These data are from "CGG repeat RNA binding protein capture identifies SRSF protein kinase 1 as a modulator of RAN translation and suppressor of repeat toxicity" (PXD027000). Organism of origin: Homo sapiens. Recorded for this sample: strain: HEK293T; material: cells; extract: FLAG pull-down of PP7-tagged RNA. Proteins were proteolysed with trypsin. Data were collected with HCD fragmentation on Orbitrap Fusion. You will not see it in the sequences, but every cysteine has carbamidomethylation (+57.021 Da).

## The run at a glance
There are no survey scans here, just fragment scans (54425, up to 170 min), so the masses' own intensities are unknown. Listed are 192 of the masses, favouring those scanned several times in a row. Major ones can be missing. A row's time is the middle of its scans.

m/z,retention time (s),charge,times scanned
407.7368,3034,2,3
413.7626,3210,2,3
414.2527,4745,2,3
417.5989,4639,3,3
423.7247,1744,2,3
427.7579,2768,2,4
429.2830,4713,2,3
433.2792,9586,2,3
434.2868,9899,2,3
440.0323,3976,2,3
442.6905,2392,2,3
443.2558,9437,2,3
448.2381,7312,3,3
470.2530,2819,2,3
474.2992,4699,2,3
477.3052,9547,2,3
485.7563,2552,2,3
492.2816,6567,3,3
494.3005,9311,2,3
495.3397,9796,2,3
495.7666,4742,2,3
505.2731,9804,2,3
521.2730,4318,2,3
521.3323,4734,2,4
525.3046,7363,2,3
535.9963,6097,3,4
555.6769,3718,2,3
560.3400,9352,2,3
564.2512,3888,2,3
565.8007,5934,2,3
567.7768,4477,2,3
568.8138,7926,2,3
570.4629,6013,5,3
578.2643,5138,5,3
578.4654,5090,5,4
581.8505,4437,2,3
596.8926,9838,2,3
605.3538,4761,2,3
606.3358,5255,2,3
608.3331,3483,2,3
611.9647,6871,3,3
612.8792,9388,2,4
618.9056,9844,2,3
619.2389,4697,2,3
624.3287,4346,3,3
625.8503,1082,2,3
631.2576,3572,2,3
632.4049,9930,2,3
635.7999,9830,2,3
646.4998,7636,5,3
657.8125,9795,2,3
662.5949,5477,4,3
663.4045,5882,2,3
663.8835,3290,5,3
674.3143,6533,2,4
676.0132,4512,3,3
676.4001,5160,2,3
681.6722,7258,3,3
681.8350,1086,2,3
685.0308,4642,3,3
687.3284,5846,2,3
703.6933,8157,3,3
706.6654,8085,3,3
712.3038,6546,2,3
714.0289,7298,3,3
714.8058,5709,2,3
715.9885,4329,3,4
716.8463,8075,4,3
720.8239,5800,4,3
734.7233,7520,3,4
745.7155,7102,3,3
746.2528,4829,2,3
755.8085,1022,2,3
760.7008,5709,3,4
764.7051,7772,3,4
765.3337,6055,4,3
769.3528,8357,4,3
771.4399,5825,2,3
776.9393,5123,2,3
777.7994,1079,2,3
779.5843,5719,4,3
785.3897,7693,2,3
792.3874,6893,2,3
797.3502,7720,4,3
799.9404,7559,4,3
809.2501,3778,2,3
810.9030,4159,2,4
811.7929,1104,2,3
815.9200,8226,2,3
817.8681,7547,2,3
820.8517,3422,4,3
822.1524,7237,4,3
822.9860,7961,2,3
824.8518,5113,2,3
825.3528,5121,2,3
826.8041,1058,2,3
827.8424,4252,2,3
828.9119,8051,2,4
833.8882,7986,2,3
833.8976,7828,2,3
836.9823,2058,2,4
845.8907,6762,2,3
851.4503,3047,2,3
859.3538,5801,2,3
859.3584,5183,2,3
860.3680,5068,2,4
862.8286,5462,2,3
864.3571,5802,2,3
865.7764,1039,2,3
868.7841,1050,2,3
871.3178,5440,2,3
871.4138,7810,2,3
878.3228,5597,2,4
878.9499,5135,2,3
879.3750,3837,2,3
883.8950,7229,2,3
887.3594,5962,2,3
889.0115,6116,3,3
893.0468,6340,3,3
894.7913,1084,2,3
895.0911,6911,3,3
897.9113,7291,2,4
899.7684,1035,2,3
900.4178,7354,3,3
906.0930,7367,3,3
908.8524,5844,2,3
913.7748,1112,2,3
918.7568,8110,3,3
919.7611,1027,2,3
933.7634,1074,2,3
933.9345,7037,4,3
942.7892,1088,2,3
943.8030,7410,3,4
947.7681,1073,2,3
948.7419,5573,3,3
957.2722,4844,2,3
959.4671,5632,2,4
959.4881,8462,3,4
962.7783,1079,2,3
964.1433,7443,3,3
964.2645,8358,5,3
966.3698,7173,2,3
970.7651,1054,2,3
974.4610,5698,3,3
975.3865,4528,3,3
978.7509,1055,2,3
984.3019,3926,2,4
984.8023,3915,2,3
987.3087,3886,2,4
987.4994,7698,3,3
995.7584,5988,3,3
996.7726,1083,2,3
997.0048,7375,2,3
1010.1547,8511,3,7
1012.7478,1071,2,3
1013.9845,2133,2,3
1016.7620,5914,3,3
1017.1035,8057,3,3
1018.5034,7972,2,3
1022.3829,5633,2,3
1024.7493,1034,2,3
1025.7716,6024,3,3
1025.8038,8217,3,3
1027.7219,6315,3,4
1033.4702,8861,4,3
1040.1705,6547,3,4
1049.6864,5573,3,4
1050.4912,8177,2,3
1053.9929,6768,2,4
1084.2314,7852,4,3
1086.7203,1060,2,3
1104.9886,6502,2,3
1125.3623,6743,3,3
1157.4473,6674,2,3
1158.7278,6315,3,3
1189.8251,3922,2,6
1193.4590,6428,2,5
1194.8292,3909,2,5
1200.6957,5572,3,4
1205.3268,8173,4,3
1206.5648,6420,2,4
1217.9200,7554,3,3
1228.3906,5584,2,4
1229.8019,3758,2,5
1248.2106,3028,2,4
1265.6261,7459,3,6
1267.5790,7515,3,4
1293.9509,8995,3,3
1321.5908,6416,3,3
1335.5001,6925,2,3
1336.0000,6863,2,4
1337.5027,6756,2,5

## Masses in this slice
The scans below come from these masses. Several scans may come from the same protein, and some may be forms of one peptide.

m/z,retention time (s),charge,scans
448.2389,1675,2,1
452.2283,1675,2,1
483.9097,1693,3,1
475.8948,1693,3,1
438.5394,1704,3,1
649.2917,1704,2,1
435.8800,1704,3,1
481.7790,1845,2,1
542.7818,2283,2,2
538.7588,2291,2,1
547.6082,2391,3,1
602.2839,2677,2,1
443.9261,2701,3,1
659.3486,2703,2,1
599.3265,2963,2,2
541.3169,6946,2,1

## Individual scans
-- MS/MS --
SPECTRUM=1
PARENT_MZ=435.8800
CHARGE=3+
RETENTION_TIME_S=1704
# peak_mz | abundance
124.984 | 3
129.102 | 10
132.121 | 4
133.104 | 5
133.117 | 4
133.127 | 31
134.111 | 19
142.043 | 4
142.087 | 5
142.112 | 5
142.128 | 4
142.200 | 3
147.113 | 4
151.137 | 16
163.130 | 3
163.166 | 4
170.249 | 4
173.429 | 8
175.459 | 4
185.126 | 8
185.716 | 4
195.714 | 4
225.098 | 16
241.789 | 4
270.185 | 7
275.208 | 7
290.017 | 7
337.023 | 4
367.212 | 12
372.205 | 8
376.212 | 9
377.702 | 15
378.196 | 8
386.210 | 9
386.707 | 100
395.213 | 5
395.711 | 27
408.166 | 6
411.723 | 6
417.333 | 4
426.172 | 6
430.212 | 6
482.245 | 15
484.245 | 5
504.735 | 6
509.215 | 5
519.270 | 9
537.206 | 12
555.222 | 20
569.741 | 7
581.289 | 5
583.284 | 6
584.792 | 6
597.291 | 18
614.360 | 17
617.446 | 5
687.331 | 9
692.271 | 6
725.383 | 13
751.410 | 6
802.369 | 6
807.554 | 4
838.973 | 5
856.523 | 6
Fragment ions:
151.137,y(1) +K(+4.03)
367.212,y(3) +SE
482.245,y(4) +D
614.360,y(5) +K(+4.03)
751.410,y(6) +H
376.212,y(6)^2
484.245,y(8)^2 +SE
584.792,y(10)^2 +SN
225.098,b(2) +HS
426.172,b(4) +NS
555.222,b(5) +E
692.271,b(6) +H
133.127,y(1)-H2O
134.111,y(1)-NH3
408.166,b(4)-H2O
537.206,b(5)-H2O
504.735,b(9)-H2O^2
569.741,b(10)-NH3^2
430.212,prec-NH3^3
Proposed peptide: HSNSEHK(+4.03)DSEK(+4.03) (confident)
Source protein: DNA topoisomerase 1 (TOP1, P11387)

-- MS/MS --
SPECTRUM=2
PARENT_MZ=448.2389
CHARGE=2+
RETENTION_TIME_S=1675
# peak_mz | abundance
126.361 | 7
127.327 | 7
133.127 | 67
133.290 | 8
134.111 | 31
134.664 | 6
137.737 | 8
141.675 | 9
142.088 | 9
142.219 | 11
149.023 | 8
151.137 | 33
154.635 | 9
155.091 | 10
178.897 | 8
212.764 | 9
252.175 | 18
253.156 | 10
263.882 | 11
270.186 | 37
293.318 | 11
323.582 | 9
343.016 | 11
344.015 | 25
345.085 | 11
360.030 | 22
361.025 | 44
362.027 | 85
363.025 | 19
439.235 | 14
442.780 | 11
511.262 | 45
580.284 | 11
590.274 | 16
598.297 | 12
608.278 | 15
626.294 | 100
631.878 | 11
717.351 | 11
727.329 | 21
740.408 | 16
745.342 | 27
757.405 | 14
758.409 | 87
Fragment ions:
151.137,y(1) +K(+4.03)
511.262,y(5)
626.294,y(6) +D
758.409,y(7) +K(+4.03)
270.186,b(2) +HK(+4.03)
745.342,b(7)
133.127,y(1)-H2O
134.111,y(1)-NH3
608.278,y(6)-H2O
740.408,y(7)-H2O
252.175,b(2)-H2O
253.156,b(2)-NH3
598.297,b(6)-H2O
727.329,b(7)-H2O
439.235,prec-H2O^2
Proposed peptide: HK(+4.03)DGSSEK(+4.03) (confident)
Source protein: DNA topoisomerase 1 (TOP1, P11387)

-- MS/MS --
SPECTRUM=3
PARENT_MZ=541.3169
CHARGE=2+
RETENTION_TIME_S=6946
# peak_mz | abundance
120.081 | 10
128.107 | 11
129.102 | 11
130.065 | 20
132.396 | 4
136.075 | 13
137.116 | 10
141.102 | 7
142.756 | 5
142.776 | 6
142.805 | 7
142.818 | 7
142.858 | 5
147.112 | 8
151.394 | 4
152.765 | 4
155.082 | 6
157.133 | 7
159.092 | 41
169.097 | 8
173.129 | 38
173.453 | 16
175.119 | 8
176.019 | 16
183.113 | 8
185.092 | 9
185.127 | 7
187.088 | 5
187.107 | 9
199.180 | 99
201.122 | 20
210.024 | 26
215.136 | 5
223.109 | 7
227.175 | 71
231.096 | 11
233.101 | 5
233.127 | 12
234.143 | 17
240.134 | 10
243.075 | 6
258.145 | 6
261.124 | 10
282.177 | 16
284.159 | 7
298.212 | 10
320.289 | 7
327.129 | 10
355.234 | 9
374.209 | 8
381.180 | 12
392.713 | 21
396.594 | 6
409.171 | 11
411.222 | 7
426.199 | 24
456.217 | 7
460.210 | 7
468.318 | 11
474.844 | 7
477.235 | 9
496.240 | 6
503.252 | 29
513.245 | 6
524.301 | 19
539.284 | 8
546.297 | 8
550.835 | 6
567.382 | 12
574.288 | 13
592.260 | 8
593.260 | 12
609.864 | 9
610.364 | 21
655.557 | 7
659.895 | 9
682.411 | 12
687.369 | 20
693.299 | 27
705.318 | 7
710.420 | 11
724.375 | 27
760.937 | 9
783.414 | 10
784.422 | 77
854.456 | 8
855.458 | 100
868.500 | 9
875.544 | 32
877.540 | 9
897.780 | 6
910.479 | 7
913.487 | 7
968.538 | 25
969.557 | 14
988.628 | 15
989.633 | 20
Fragment ions:
282.177,y(2) +MK(+4.03)
411.222,y(3) +E
524.301,y(4) +L
687.369,y(5) +Y
784.422,y(6) +P
392.713,y(6)^2
855.458,y(7) +A
968.538,y(8) +L
227.175,b(2) +IL
298.212,b(3) +A
913.487,b(8)-H2O
199.180,a(2)
374.209,int. PYL
503.252,int. PYLE
136.075,imm Y
Proposed peptide: ILAPYLEMK(+4.03) (confident)
Source protein: THO complex subunit 1 (THOC1, Q96FV9)

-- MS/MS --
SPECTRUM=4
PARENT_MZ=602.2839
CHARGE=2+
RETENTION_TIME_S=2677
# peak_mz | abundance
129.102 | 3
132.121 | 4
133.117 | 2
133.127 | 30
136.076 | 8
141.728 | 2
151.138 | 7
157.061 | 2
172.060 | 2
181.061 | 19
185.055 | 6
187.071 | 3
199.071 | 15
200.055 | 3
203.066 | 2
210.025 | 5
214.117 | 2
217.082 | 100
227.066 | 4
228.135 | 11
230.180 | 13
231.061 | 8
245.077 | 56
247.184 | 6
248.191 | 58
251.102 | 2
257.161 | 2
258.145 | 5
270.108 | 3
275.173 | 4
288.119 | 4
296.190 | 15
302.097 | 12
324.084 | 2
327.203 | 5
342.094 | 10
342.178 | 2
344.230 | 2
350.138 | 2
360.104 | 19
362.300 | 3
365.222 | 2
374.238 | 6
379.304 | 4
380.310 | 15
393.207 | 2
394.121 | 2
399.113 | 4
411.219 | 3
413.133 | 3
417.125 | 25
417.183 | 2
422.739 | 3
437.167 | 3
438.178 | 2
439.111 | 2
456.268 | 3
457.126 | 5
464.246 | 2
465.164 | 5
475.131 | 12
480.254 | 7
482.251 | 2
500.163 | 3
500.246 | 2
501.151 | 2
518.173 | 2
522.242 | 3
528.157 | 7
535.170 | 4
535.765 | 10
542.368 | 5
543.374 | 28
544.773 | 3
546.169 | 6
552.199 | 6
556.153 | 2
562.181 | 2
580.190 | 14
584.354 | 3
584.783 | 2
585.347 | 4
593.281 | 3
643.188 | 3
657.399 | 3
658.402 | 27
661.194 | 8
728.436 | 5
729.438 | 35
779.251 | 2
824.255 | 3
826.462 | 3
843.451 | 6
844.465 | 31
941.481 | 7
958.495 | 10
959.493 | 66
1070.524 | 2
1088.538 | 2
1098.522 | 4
Fragment ions:
151.138,y(1) +K(+4.03)
248.191,y(2) +P
380.310,y(3) +K(+4.03)
543.374,y(4) +Y
658.402,y(5) +D
729.438,y(6) +A
365.222,y(6)^2
844.465,y(7) +D
422.739,y(7)^2
959.493,y(8) +D
480.254,y(8)^2
1088.538,y(9) +E
544.773,y(9)^2
245.077,b(2) +DE
360.104,b(3) +D
475.131,b(4) +D
546.169,b(5) +A
661.194,b(6) +D
824.255,b(7) +Y
133.127,y(1)-H2O
230.180,y(2)-H2O
362.300,y(3)-H2O
826.462,y(7)-H2O
941.481,y(8)-H2O
1070.524,y(9)-H2O
535.765,y(9)-H2O^2
227.066,b(2)-H2O
342.094,b(3)-H2O
528.157,b(5)-H2O
643.188,b(6)-H2O
217.082,a(2)
518.173,a(5)
593.281,prec-H2O^2
187.071,int. DA
203.066,int. DD-CO
231.061,int. DD
296.190,int. YK(+4.03)
302.097,int. DDA
350.138,int. ADY
411.219,int. DYK(+4.03)
417.125,int. DDAD
465.164,int. DADY
482.251,int. ADYK(+4.03)
136.076,imm Y
Proposed peptide: DEDDADYK(+4.03)PK(+4.03) (confident)
Source protein: DNA topoisomerase 1 (TOP1, P11387)

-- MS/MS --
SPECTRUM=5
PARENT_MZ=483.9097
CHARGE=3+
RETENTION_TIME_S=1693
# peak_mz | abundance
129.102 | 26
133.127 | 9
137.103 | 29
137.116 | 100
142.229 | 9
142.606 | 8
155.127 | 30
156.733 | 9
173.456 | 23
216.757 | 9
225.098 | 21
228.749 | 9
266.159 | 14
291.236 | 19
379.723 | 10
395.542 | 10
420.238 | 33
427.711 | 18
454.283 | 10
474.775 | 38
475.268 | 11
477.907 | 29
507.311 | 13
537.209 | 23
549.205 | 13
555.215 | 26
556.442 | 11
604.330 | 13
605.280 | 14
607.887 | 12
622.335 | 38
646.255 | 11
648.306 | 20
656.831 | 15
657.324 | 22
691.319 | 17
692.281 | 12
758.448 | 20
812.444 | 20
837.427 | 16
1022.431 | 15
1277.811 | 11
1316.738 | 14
Compared with scan 1, this peptide measures about 144.09 Da heavier. The peaks in common include scan 1's b(2), b(5) and b(6). Moved by the same mass, divided by the ion's charge: that scan's y(5) to 758.448 (y(6) here), y(10)^2 to 656.831 (y(11)^2 here).
Fragment ions:
155.127,y(1) +K(+8.01)
291.236,y(2) +K(+8.01)
507.311,y(4) +SE
622.335,y(5) +D
758.448,y(6) +K(+8.01)
379.723,y(6)^2
656.831,y(11)^2
225.098,b(2) +HS
555.215,b(5) +NSE
692.281,b(6) +H
648.306,b(11)^2
137.116,y(1)-H2O
604.330,y(5)-H2O
537.209,b(5)-H2O
477.907,prec-H2O^3
Proposed peptide: HSNSEHK(+8.01)DSEK(+8.01)K(+8.01) (confident)
Source protein: DNA topoisomerase 1 (TOP1, P11387)

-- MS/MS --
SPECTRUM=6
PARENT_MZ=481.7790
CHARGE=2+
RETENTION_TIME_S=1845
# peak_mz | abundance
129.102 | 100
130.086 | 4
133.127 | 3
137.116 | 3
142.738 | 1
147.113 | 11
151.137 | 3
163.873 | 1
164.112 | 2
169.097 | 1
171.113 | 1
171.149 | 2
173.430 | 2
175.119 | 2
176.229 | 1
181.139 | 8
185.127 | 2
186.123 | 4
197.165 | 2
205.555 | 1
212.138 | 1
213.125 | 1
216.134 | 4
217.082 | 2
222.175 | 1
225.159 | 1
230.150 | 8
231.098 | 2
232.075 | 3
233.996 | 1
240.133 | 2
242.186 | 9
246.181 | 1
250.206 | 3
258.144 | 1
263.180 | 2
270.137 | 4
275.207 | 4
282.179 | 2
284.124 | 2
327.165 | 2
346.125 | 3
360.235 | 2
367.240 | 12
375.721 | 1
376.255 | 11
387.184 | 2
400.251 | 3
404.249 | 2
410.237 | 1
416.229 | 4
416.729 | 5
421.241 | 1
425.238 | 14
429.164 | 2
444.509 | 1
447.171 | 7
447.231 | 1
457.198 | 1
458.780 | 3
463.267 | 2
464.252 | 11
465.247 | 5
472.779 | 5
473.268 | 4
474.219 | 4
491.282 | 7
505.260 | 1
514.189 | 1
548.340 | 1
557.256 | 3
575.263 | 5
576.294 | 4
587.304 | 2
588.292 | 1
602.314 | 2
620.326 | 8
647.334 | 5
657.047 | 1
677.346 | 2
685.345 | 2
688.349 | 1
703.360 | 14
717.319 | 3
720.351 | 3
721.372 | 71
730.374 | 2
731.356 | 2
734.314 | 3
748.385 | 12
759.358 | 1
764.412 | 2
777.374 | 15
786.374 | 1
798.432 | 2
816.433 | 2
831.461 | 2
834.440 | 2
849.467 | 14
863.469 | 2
Fragment ions:
147.113,y(1) +K
275.207,y(2) +K
376.255,y(3) +T
491.282,y(4) +D
620.326,y(5) +E
721.372,y(6) +T
849.467,y(7) +K
425.238,y(7)^2
242.186,b(2) +IK
587.304,b(5) +TED
688.349,b(6) +T
129.102,y(1)-H2O
130.086,y(1)-NH3
602.314,y(5)-H2O
703.360,y(6)-H2O
831.461,y(7)-H2O
416.229,y(7)-H2O^2
416.729,y(7)-NH3^2
225.159,b(2)-NH3
798.432,b(7)-H2O
472.779,prec-H2O^2
473.268,prec-NH3^2
346.125,int. TED
447.171,int. TEDT
474.219,int. KTED
Proposed peptide: IKTEDTKK (confident)
Source protein: DNA topoisomerase 1 (TOP1, P11387)

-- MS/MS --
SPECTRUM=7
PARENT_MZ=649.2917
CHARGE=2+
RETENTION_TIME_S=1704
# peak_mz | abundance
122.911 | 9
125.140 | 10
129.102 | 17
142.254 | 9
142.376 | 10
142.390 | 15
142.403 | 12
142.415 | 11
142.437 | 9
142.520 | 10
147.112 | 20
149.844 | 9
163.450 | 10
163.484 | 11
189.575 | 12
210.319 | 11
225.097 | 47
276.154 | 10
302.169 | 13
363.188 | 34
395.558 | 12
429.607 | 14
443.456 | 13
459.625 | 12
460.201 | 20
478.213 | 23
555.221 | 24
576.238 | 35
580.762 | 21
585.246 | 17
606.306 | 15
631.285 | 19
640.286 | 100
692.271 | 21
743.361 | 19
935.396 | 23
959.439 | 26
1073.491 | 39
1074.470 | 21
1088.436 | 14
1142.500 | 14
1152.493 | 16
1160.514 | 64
Relative to scan 1, this peptide measures about 8.05 Da lighter. Recurring here: scan 1's b(2), b(5) and b(6). Shifted by that mass, divided by the ion's charge: scan 1's y(5) to 606.306, y(6) to 743.361, y(10)^2 to 580.762.
Fragment ions:
147.112,y(1) +K
276.154,y(2) +E
363.188,y(3) +S
478.213,y(4) +D
606.306,y(5) +K
743.361,y(6) +H
959.439,y(8) +SE
1073.491,y(9) +N
1160.514,y(10) +S
580.762,y(10)^2
225.097,b(2) +HS
555.221,b(5) +NSE
692.271,b(6) +H
935.396,b(8) +KD
576.238,b(10)^2 +SE
129.102,y(1)-H2O
460.201,y(4)-H2O
1142.500,y(10)-H2O
640.286,prec-H2O^2
Proposed peptide: HSNSEHKDSEK (confident)
Source protein: DNA topoisomerase 1 (TOP1, P11387)

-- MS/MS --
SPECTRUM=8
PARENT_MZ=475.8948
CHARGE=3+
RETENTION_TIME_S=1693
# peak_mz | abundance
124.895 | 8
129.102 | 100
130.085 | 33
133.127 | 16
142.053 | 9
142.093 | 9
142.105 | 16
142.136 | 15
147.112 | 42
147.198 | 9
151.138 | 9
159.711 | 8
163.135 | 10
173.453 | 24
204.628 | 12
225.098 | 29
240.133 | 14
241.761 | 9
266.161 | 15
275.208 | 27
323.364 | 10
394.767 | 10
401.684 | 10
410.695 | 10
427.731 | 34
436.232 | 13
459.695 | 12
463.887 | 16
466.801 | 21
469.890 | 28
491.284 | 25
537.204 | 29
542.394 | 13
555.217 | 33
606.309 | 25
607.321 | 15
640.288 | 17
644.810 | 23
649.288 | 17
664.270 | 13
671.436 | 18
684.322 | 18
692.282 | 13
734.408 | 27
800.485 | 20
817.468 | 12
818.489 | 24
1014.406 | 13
Relative to scan 5, this peptide measures about 24.04 Da lighter. Recurring here: that scan's b(2), b(5) and b(6). Moved by the same mass, divided by the ion's charge: scan 5's y(6) to 734.408, y(11)^2 to 644.810.
Fragment ions:
147.112,y(1) +K
275.208,y(2) +K
491.284,y(4) +SE
606.309,y(5) +D
734.408,y(6) +K
436.232,y(7)^2 +H
644.810,y(11)^2
225.098,b(2) +HS
555.217,b(5) +NSE
692.282,b(6) +H
410.695,b(7)^2 +K
640.288,b(11)^2
129.102,y(1)-H2O
130.085,y(1)-NH3
537.204,b(5)-H2O
401.684,b(7)-H2O^2
459.695,b(8)-NH3^2
469.890,prec-H2O^3
266.161,int. HK
Proposed peptide: HSNSEHKDSEKK (confident)
Source protein: DNA topoisomerase 1 (TOP1, P11387)

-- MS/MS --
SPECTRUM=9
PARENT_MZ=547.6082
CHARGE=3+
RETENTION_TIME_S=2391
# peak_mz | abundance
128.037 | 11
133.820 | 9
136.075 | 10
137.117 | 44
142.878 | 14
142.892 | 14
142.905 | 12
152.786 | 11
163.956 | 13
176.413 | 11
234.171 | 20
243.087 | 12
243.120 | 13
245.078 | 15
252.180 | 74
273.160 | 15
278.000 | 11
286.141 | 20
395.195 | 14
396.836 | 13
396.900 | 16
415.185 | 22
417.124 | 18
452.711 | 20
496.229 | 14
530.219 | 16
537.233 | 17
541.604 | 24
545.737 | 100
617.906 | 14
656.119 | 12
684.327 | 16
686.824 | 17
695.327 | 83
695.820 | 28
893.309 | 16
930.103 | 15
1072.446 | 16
Fragment ions:
252.180,y(2) +PK(+8.01)
273.160,b(4)^2
395.195,b(6)^2 +ED
452.711,b(7)^2 +D
545.737,b(9)^2 +AD
695.327,b(11)^2 +YK(+8.01)
137.117,y(1)-H2O
234.171,y(2)-H2O
1072.446,b(9)-H2O
537.233,b(9)-NH3^2
686.824,b(11)-NH3^2
541.604,prec-H2O^3
245.078,int. DE
136.075,imm Y
Proposed peptide: R(+10.01)PR(+10.01)DEDDADYK(+8.01)PK(+8.01) (leaning)
Source protein: DNA topoisomerase 1 (TOP1, P11387), if the peptide is right

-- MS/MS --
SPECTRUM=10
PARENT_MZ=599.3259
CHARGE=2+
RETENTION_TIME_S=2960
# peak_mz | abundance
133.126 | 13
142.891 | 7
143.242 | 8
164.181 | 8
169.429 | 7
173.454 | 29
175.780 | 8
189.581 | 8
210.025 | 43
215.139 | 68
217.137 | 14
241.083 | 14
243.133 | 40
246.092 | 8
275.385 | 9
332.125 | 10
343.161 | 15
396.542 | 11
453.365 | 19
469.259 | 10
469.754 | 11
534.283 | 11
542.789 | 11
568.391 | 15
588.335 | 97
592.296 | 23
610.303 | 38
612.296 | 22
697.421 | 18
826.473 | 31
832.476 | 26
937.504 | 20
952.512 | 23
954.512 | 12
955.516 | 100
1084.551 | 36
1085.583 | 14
Fragment ions:
453.365,y(4)
568.391,y(5) +D
697.421,y(6) +E
826.473,y(7) +E
955.516,y(8) +E
1084.551,y(9) +E
542.789,y(9)^2
243.133,b(2) +LE
133.126,y(1)-H2O
937.504,y(8)-H2O
469.259,y(8)-H2O^2
469.754,y(8)-NH3^2
215.139,a(2)
Proposed peptide: LEEEEDGK(+4.03)LK(+4.03) (confident)
Source protein: DNA topoisomerase 1 (TOP1, P11387)

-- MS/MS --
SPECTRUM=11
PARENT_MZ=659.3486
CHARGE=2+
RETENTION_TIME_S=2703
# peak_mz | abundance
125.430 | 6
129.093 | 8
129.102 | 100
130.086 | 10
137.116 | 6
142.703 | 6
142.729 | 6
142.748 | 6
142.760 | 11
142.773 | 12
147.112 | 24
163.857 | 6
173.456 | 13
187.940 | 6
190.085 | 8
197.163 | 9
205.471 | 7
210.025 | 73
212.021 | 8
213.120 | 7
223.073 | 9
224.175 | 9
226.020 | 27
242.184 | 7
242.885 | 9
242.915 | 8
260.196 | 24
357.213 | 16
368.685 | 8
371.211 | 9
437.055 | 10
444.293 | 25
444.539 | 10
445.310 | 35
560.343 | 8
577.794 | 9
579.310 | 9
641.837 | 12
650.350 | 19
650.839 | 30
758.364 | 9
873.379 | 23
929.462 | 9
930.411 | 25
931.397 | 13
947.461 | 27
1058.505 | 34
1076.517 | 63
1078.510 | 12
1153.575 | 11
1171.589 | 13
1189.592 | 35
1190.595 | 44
Fragment ions:
147.112,y(1) +K
260.196,y(2) +L
445.310,y(4) +GK
560.343,y(5) +D
947.461,y(8) +EEE
1076.517,y(9) +E
1189.592,y(10) +L
242.184,b(2) +KL
758.364,b(6)
873.379,b(7) +D
930.411,b(8) +G
1058.505,b(9) +K
1171.589,b(10) +L
129.102,y(1)-H2O
130.086,y(1)-NH3
929.462,y(8)-H2O
224.175,b(2)-H2O
1153.575,b(10)-H2O
650.350,prec-H2O^2
650.839,prec-NH3^2
1190.595,y(10) M+1
Proposed peptide: KLEEEEDGKLK (confident)
Source protein: DNA topoisomerase 1 (TOP1, P11387)

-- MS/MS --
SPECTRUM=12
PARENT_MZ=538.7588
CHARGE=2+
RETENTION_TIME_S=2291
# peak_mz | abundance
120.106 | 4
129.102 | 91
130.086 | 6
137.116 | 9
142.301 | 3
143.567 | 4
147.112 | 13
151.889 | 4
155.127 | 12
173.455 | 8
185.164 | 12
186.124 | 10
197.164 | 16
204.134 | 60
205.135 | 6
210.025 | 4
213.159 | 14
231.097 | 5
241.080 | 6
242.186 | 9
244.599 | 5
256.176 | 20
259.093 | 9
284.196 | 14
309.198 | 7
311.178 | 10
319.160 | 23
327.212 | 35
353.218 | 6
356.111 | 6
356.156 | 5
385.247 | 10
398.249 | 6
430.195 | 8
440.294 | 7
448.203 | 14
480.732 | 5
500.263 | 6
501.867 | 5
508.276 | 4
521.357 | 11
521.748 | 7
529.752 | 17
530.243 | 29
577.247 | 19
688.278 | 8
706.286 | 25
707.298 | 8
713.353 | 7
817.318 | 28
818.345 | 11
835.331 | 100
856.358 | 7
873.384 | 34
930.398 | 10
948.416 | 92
Compared with scan 11, the neutral mass is about 241.18 Da lighter. The peaks in common include scan 11's b(2), b(7), b(8) and y(1). Moved by the same mass: scan 11's y(4) to 204.134 (y(2) here), y(5) to 319.160 (y(3) here), y(8) to 706.286 (y(6) here), y(9) to 835.331 (y(7) here), y(10) to 948.416 (y(8) here).
Fragment ions:
147.112,y(1) +K
204.134,y(2) +G
319.160,y(3) +D
448.203,y(4) +E
577.247,y(5) +E
706.286,y(6) +E
835.331,y(7) +E
948.416,y(8) +L
242.186,b(2) +KL
873.384,b(7)
930.398,b(8) +G
129.102,y(1)-H2O
130.086,y(1)-NH3
186.124,y(2)-H2O
430.195,y(4)-H2O
688.278,y(6)-H2O
817.318,y(7)-H2O
353.218,b(3)-H2O
856.358,b(7)-NH3
529.752,prec-H2O^2
530.243,prec-NH3^2
231.097,int. EE-CO
241.080,int. EE-H2O
259.093,int. EE
Proposed peptide: KLEEEEDGK (confident)
Source protein: DNA topoisomerase 1 (TOP1, P11387)

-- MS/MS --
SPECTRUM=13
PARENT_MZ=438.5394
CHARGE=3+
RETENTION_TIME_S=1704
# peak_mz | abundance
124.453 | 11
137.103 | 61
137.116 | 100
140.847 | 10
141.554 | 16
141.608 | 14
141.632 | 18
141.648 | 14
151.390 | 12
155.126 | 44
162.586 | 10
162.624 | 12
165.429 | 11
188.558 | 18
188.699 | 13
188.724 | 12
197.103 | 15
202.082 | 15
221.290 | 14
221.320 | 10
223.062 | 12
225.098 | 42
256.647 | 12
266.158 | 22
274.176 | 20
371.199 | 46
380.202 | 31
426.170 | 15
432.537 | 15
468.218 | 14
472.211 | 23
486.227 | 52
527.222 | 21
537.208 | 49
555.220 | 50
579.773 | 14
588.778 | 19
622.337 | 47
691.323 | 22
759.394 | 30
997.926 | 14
Compared with scan 7, the neutral mass is about 16.03 Da heavier. Shared peaks include that scan's b(2) and b(5). Moved by the same mass, divided by the ion's charge: scan 7's y(5) to 622.337, y(6) to 759.394, y(10)^2 to 588.778.
Fragment ions:
155.126,y(1) +K(+8.01)
371.199,y(3) +SE
486.227,y(4) +D
622.337,y(5) +K(+8.01)
759.394,y(6) +H
380.202,y(6)^2
588.778,y(10)^2
225.098,b(2) +HS
426.170,b(4) +NS
555.220,b(5) +E
472.211,b(8)^2 +HK(+8.01)D
137.116,y(1)-H2O
266.158,y(2)-H2O
468.218,y(4)-H2O
579.773,y(10)-H2O^2
537.208,b(5)-H2O
197.103,a(2)
527.222,a(5)
432.537,prec-H2O^3
202.082,int. SN
274.176,int. HK(+8.01)
Proposed peptide: HSNSEHK(+8.01)DSEK(+8.01) (confident)
Source protein: DNA topoisomerase 1 (TOP1, P11387)

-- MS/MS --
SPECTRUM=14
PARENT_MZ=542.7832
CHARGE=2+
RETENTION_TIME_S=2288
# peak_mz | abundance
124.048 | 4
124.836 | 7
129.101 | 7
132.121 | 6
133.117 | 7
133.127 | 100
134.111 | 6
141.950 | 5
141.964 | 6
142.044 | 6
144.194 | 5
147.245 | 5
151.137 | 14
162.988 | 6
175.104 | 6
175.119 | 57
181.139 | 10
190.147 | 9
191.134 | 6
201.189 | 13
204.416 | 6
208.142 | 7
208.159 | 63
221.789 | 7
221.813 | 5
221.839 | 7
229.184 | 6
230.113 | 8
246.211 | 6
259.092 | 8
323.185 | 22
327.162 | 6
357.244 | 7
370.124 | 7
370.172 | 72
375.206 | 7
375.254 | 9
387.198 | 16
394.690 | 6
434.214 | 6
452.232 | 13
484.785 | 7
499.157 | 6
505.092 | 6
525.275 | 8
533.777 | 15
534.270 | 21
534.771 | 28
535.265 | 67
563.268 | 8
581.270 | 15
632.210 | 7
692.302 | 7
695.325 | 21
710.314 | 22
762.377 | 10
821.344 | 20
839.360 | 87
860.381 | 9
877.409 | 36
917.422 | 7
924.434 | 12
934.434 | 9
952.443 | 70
Fragment ions:
151.137,y(1) +K(+4.03)
208.159,y(2) +G
323.185,y(3) +D
452.232,y(4) +E
581.270,y(5) +E
710.314,y(6) +E
839.360,y(7) +E
952.443,y(8) +L
246.211,b(2) +K(+4.03)L
375.254,b(3) +E
762.377,b(6) +EEE
877.409,b(7) +D
934.434,b(8) +G
133.127,y(1)-H2O
134.111,y(1)-NH3
190.147,y(2)-H2O
191.134,y(2)-NH3
434.214,y(4)-H2O
563.268,y(5)-H2O
692.302,y(6)-H2O
821.344,y(7)-H2O
229.184,b(2)-NH3
357.244,b(3)-H2O
860.381,b(7)-NH3
533.777,prec-H2O^2
534.270,prec-NH3^2
259.092,int. EE
Proposed peptide: K(+4.03)LEEEEDGK(+4.03) (confident)
Source protein: DNA topoisomerase 1 (TOP1, P11387)

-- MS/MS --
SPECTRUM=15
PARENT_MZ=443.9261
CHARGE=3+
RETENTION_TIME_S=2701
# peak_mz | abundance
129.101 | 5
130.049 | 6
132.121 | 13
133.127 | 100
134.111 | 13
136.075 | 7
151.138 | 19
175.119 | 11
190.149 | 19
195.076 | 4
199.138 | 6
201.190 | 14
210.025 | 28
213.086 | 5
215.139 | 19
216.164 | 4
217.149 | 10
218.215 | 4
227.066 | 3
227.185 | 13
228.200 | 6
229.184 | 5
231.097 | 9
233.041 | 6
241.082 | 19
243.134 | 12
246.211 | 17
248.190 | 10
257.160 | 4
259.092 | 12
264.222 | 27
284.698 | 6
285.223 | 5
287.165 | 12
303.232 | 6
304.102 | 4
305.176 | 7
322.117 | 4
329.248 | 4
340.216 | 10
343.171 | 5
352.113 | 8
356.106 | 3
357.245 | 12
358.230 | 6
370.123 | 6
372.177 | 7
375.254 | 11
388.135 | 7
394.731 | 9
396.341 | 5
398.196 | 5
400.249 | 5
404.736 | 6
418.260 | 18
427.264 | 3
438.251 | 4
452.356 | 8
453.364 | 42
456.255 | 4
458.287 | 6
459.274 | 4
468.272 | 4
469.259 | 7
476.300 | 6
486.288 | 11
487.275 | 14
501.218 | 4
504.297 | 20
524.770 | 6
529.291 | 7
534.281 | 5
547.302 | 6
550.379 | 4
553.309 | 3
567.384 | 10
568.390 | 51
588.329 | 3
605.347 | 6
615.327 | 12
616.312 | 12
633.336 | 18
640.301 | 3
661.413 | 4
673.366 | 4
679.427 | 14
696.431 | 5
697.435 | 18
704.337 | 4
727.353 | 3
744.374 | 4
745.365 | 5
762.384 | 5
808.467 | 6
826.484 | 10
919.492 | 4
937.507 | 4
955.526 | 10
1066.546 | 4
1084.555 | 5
Against scan 10, this peptide measures about 132.12 Da heavier. Recurring here: that scan's y(4), y(5), y(6), y(7), y(8) and y(9). Moved by the same mass: that scan's b(2) to 375.254 (b(3) here).
Fragment ions:
151.138,y(1) +K(+4.03)
264.222,y(2) +L
396.341,y(3) +K(+4.03)
453.364,y(4) +G
227.185,y(4)^2
568.390,y(5) +D
284.698,y(5)^2
697.435,y(6) +E
826.484,y(7) +E
955.526,y(8) +E
1084.555,y(9) +E
246.211,b(2) +K(+4.03)L
375.254,b(3) +E
504.297,b(4) +E
633.336,b(5) +E
762.384,b(6) +E
1066.546,b(9) +DGK(+4.03)
133.127,y(1)-H2O
134.111,y(1)-NH3
550.379,y(5)-H2O
679.427,y(6)-H2O
340.216,y(6)-H2O^2
808.467,y(7)-H2O
404.736,y(7)-H2O^2
937.507,y(8)-H2O
469.259,y(8)-H2O^2
228.200,b(2)-H2O
229.184,b(2)-NH3
357.245,b(3)-H2O
358.230,b(3)-NH3
486.288,b(4)-H2O
487.275,b(4)-NH3
615.327,b(5)-H2O
616.312,b(5)-NH3
744.374,b(6)-H2O
745.365,b(6)-NH3
524.770,b(9)-H2O^2
218.215,a(2)
476.300,a(4)
605.347,a(5)
438.251,prec-NH3^3
190.149,int. GK(+4.03)
215.139,int. LE-CO
231.097,int. EE-CO
241.082,int. EE-H2O
243.134,int. LE
259.092,int. EE
303.232,int. GK(+4.03)L
305.176,int. DGK(+4.03)
370.123,int. EEE-H2O
372.177,int. LEE
388.135,int. EEE
418.260,int. DGK(+4.03)L
501.218,int. LEEE
Proposed peptide: K(+4.03)LEEEEDGK(+4.03)LK(+4.03) (confident)
Source protein: DNA topoisomerase 1 (TOP1, P11387)

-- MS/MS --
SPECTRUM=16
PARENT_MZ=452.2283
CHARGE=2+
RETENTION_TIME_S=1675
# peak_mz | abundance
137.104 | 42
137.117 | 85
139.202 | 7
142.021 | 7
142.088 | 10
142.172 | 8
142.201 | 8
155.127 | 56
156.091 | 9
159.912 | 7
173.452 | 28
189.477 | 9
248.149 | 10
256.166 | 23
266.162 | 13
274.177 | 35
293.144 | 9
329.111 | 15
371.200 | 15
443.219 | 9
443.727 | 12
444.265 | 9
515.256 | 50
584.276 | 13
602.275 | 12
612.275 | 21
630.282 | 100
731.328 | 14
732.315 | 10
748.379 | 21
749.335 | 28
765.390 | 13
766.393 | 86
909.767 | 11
Fragment ions:
155.127,y(1) +K(+8.01)
371.200,y(3) +SE
515.256,y(5) +GS
630.282,y(6) +D
766.393,y(7) +K(+8.01)
274.177,b(2) +HK(+8.01)
749.335,b(7)
137.117,y(1)-H2O
266.162,y(2)-H2O
612.275,y(6)-H2O
748.379,y(7)-H2O
256.166,b(2)-H2O
602.275,b(6)-H2O
731.328,b(7)-H2O
443.219,prec-H2O^2
Proposed peptide: HK(+8.01)DGSSEK(+8.01) (confident)
Source protein: DNA topoisomerase 1 (TOP1, P11387)

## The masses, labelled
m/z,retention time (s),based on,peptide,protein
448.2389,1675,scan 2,HK(+4.03)DGSSEK(+4.03),TOP1
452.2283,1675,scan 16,HK(+8.01)DGSSEK(+8.01),TOP1
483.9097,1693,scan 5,HSNSEHK(+8.01)DSEK(+8.01)K(+8.01),TOP1
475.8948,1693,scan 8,HSNSEHKDSEKK,TOP1
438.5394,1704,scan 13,HSNSEHK(+8.01)DSEK(+8.01),TOP1
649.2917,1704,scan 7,HSNSEHKDSEK,TOP1
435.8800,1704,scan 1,HSNSEHK(+4.03)DSEK(+4.03),TOP1
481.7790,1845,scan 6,IKTEDTKK,TOP1
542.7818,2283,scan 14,K(+4.03)LEEEEDGK(+4.03),TOP1
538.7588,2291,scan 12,KLEEEEDGK,TOP1
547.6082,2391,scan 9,R(+10.01)PR(+10.01)DEDDADYK(+8.01)PK(+8.01) (uncertain),"TOP1, if the peptide is right"
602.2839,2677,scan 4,DEDDADYK(+4.03)PK(+4.03),TOP1
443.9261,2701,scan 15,K(+4.03)LEEEEDGK(+4.03)LK(+4.03),TOP1
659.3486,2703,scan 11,KLEEEEDGKLK,TOP1
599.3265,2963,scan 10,LEEEEDGK(+4.03)LK(+4.03),TOP1
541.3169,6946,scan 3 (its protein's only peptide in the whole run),ILAPYLEMK(+4.03),THOC1 (rests on one peptide)

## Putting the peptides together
- Scans 1, 2, 4, 5, 6, 7, 8, 10, 11, 12, 13, 14, 15 and 16: 8 peptides of DNA topoisomerase 1 (TOP1, P11387). These scans cover residues 49-60, 69-76, 141-150, 152-159 and 164-174 of its 765 residues. Scan 9 may belong here too.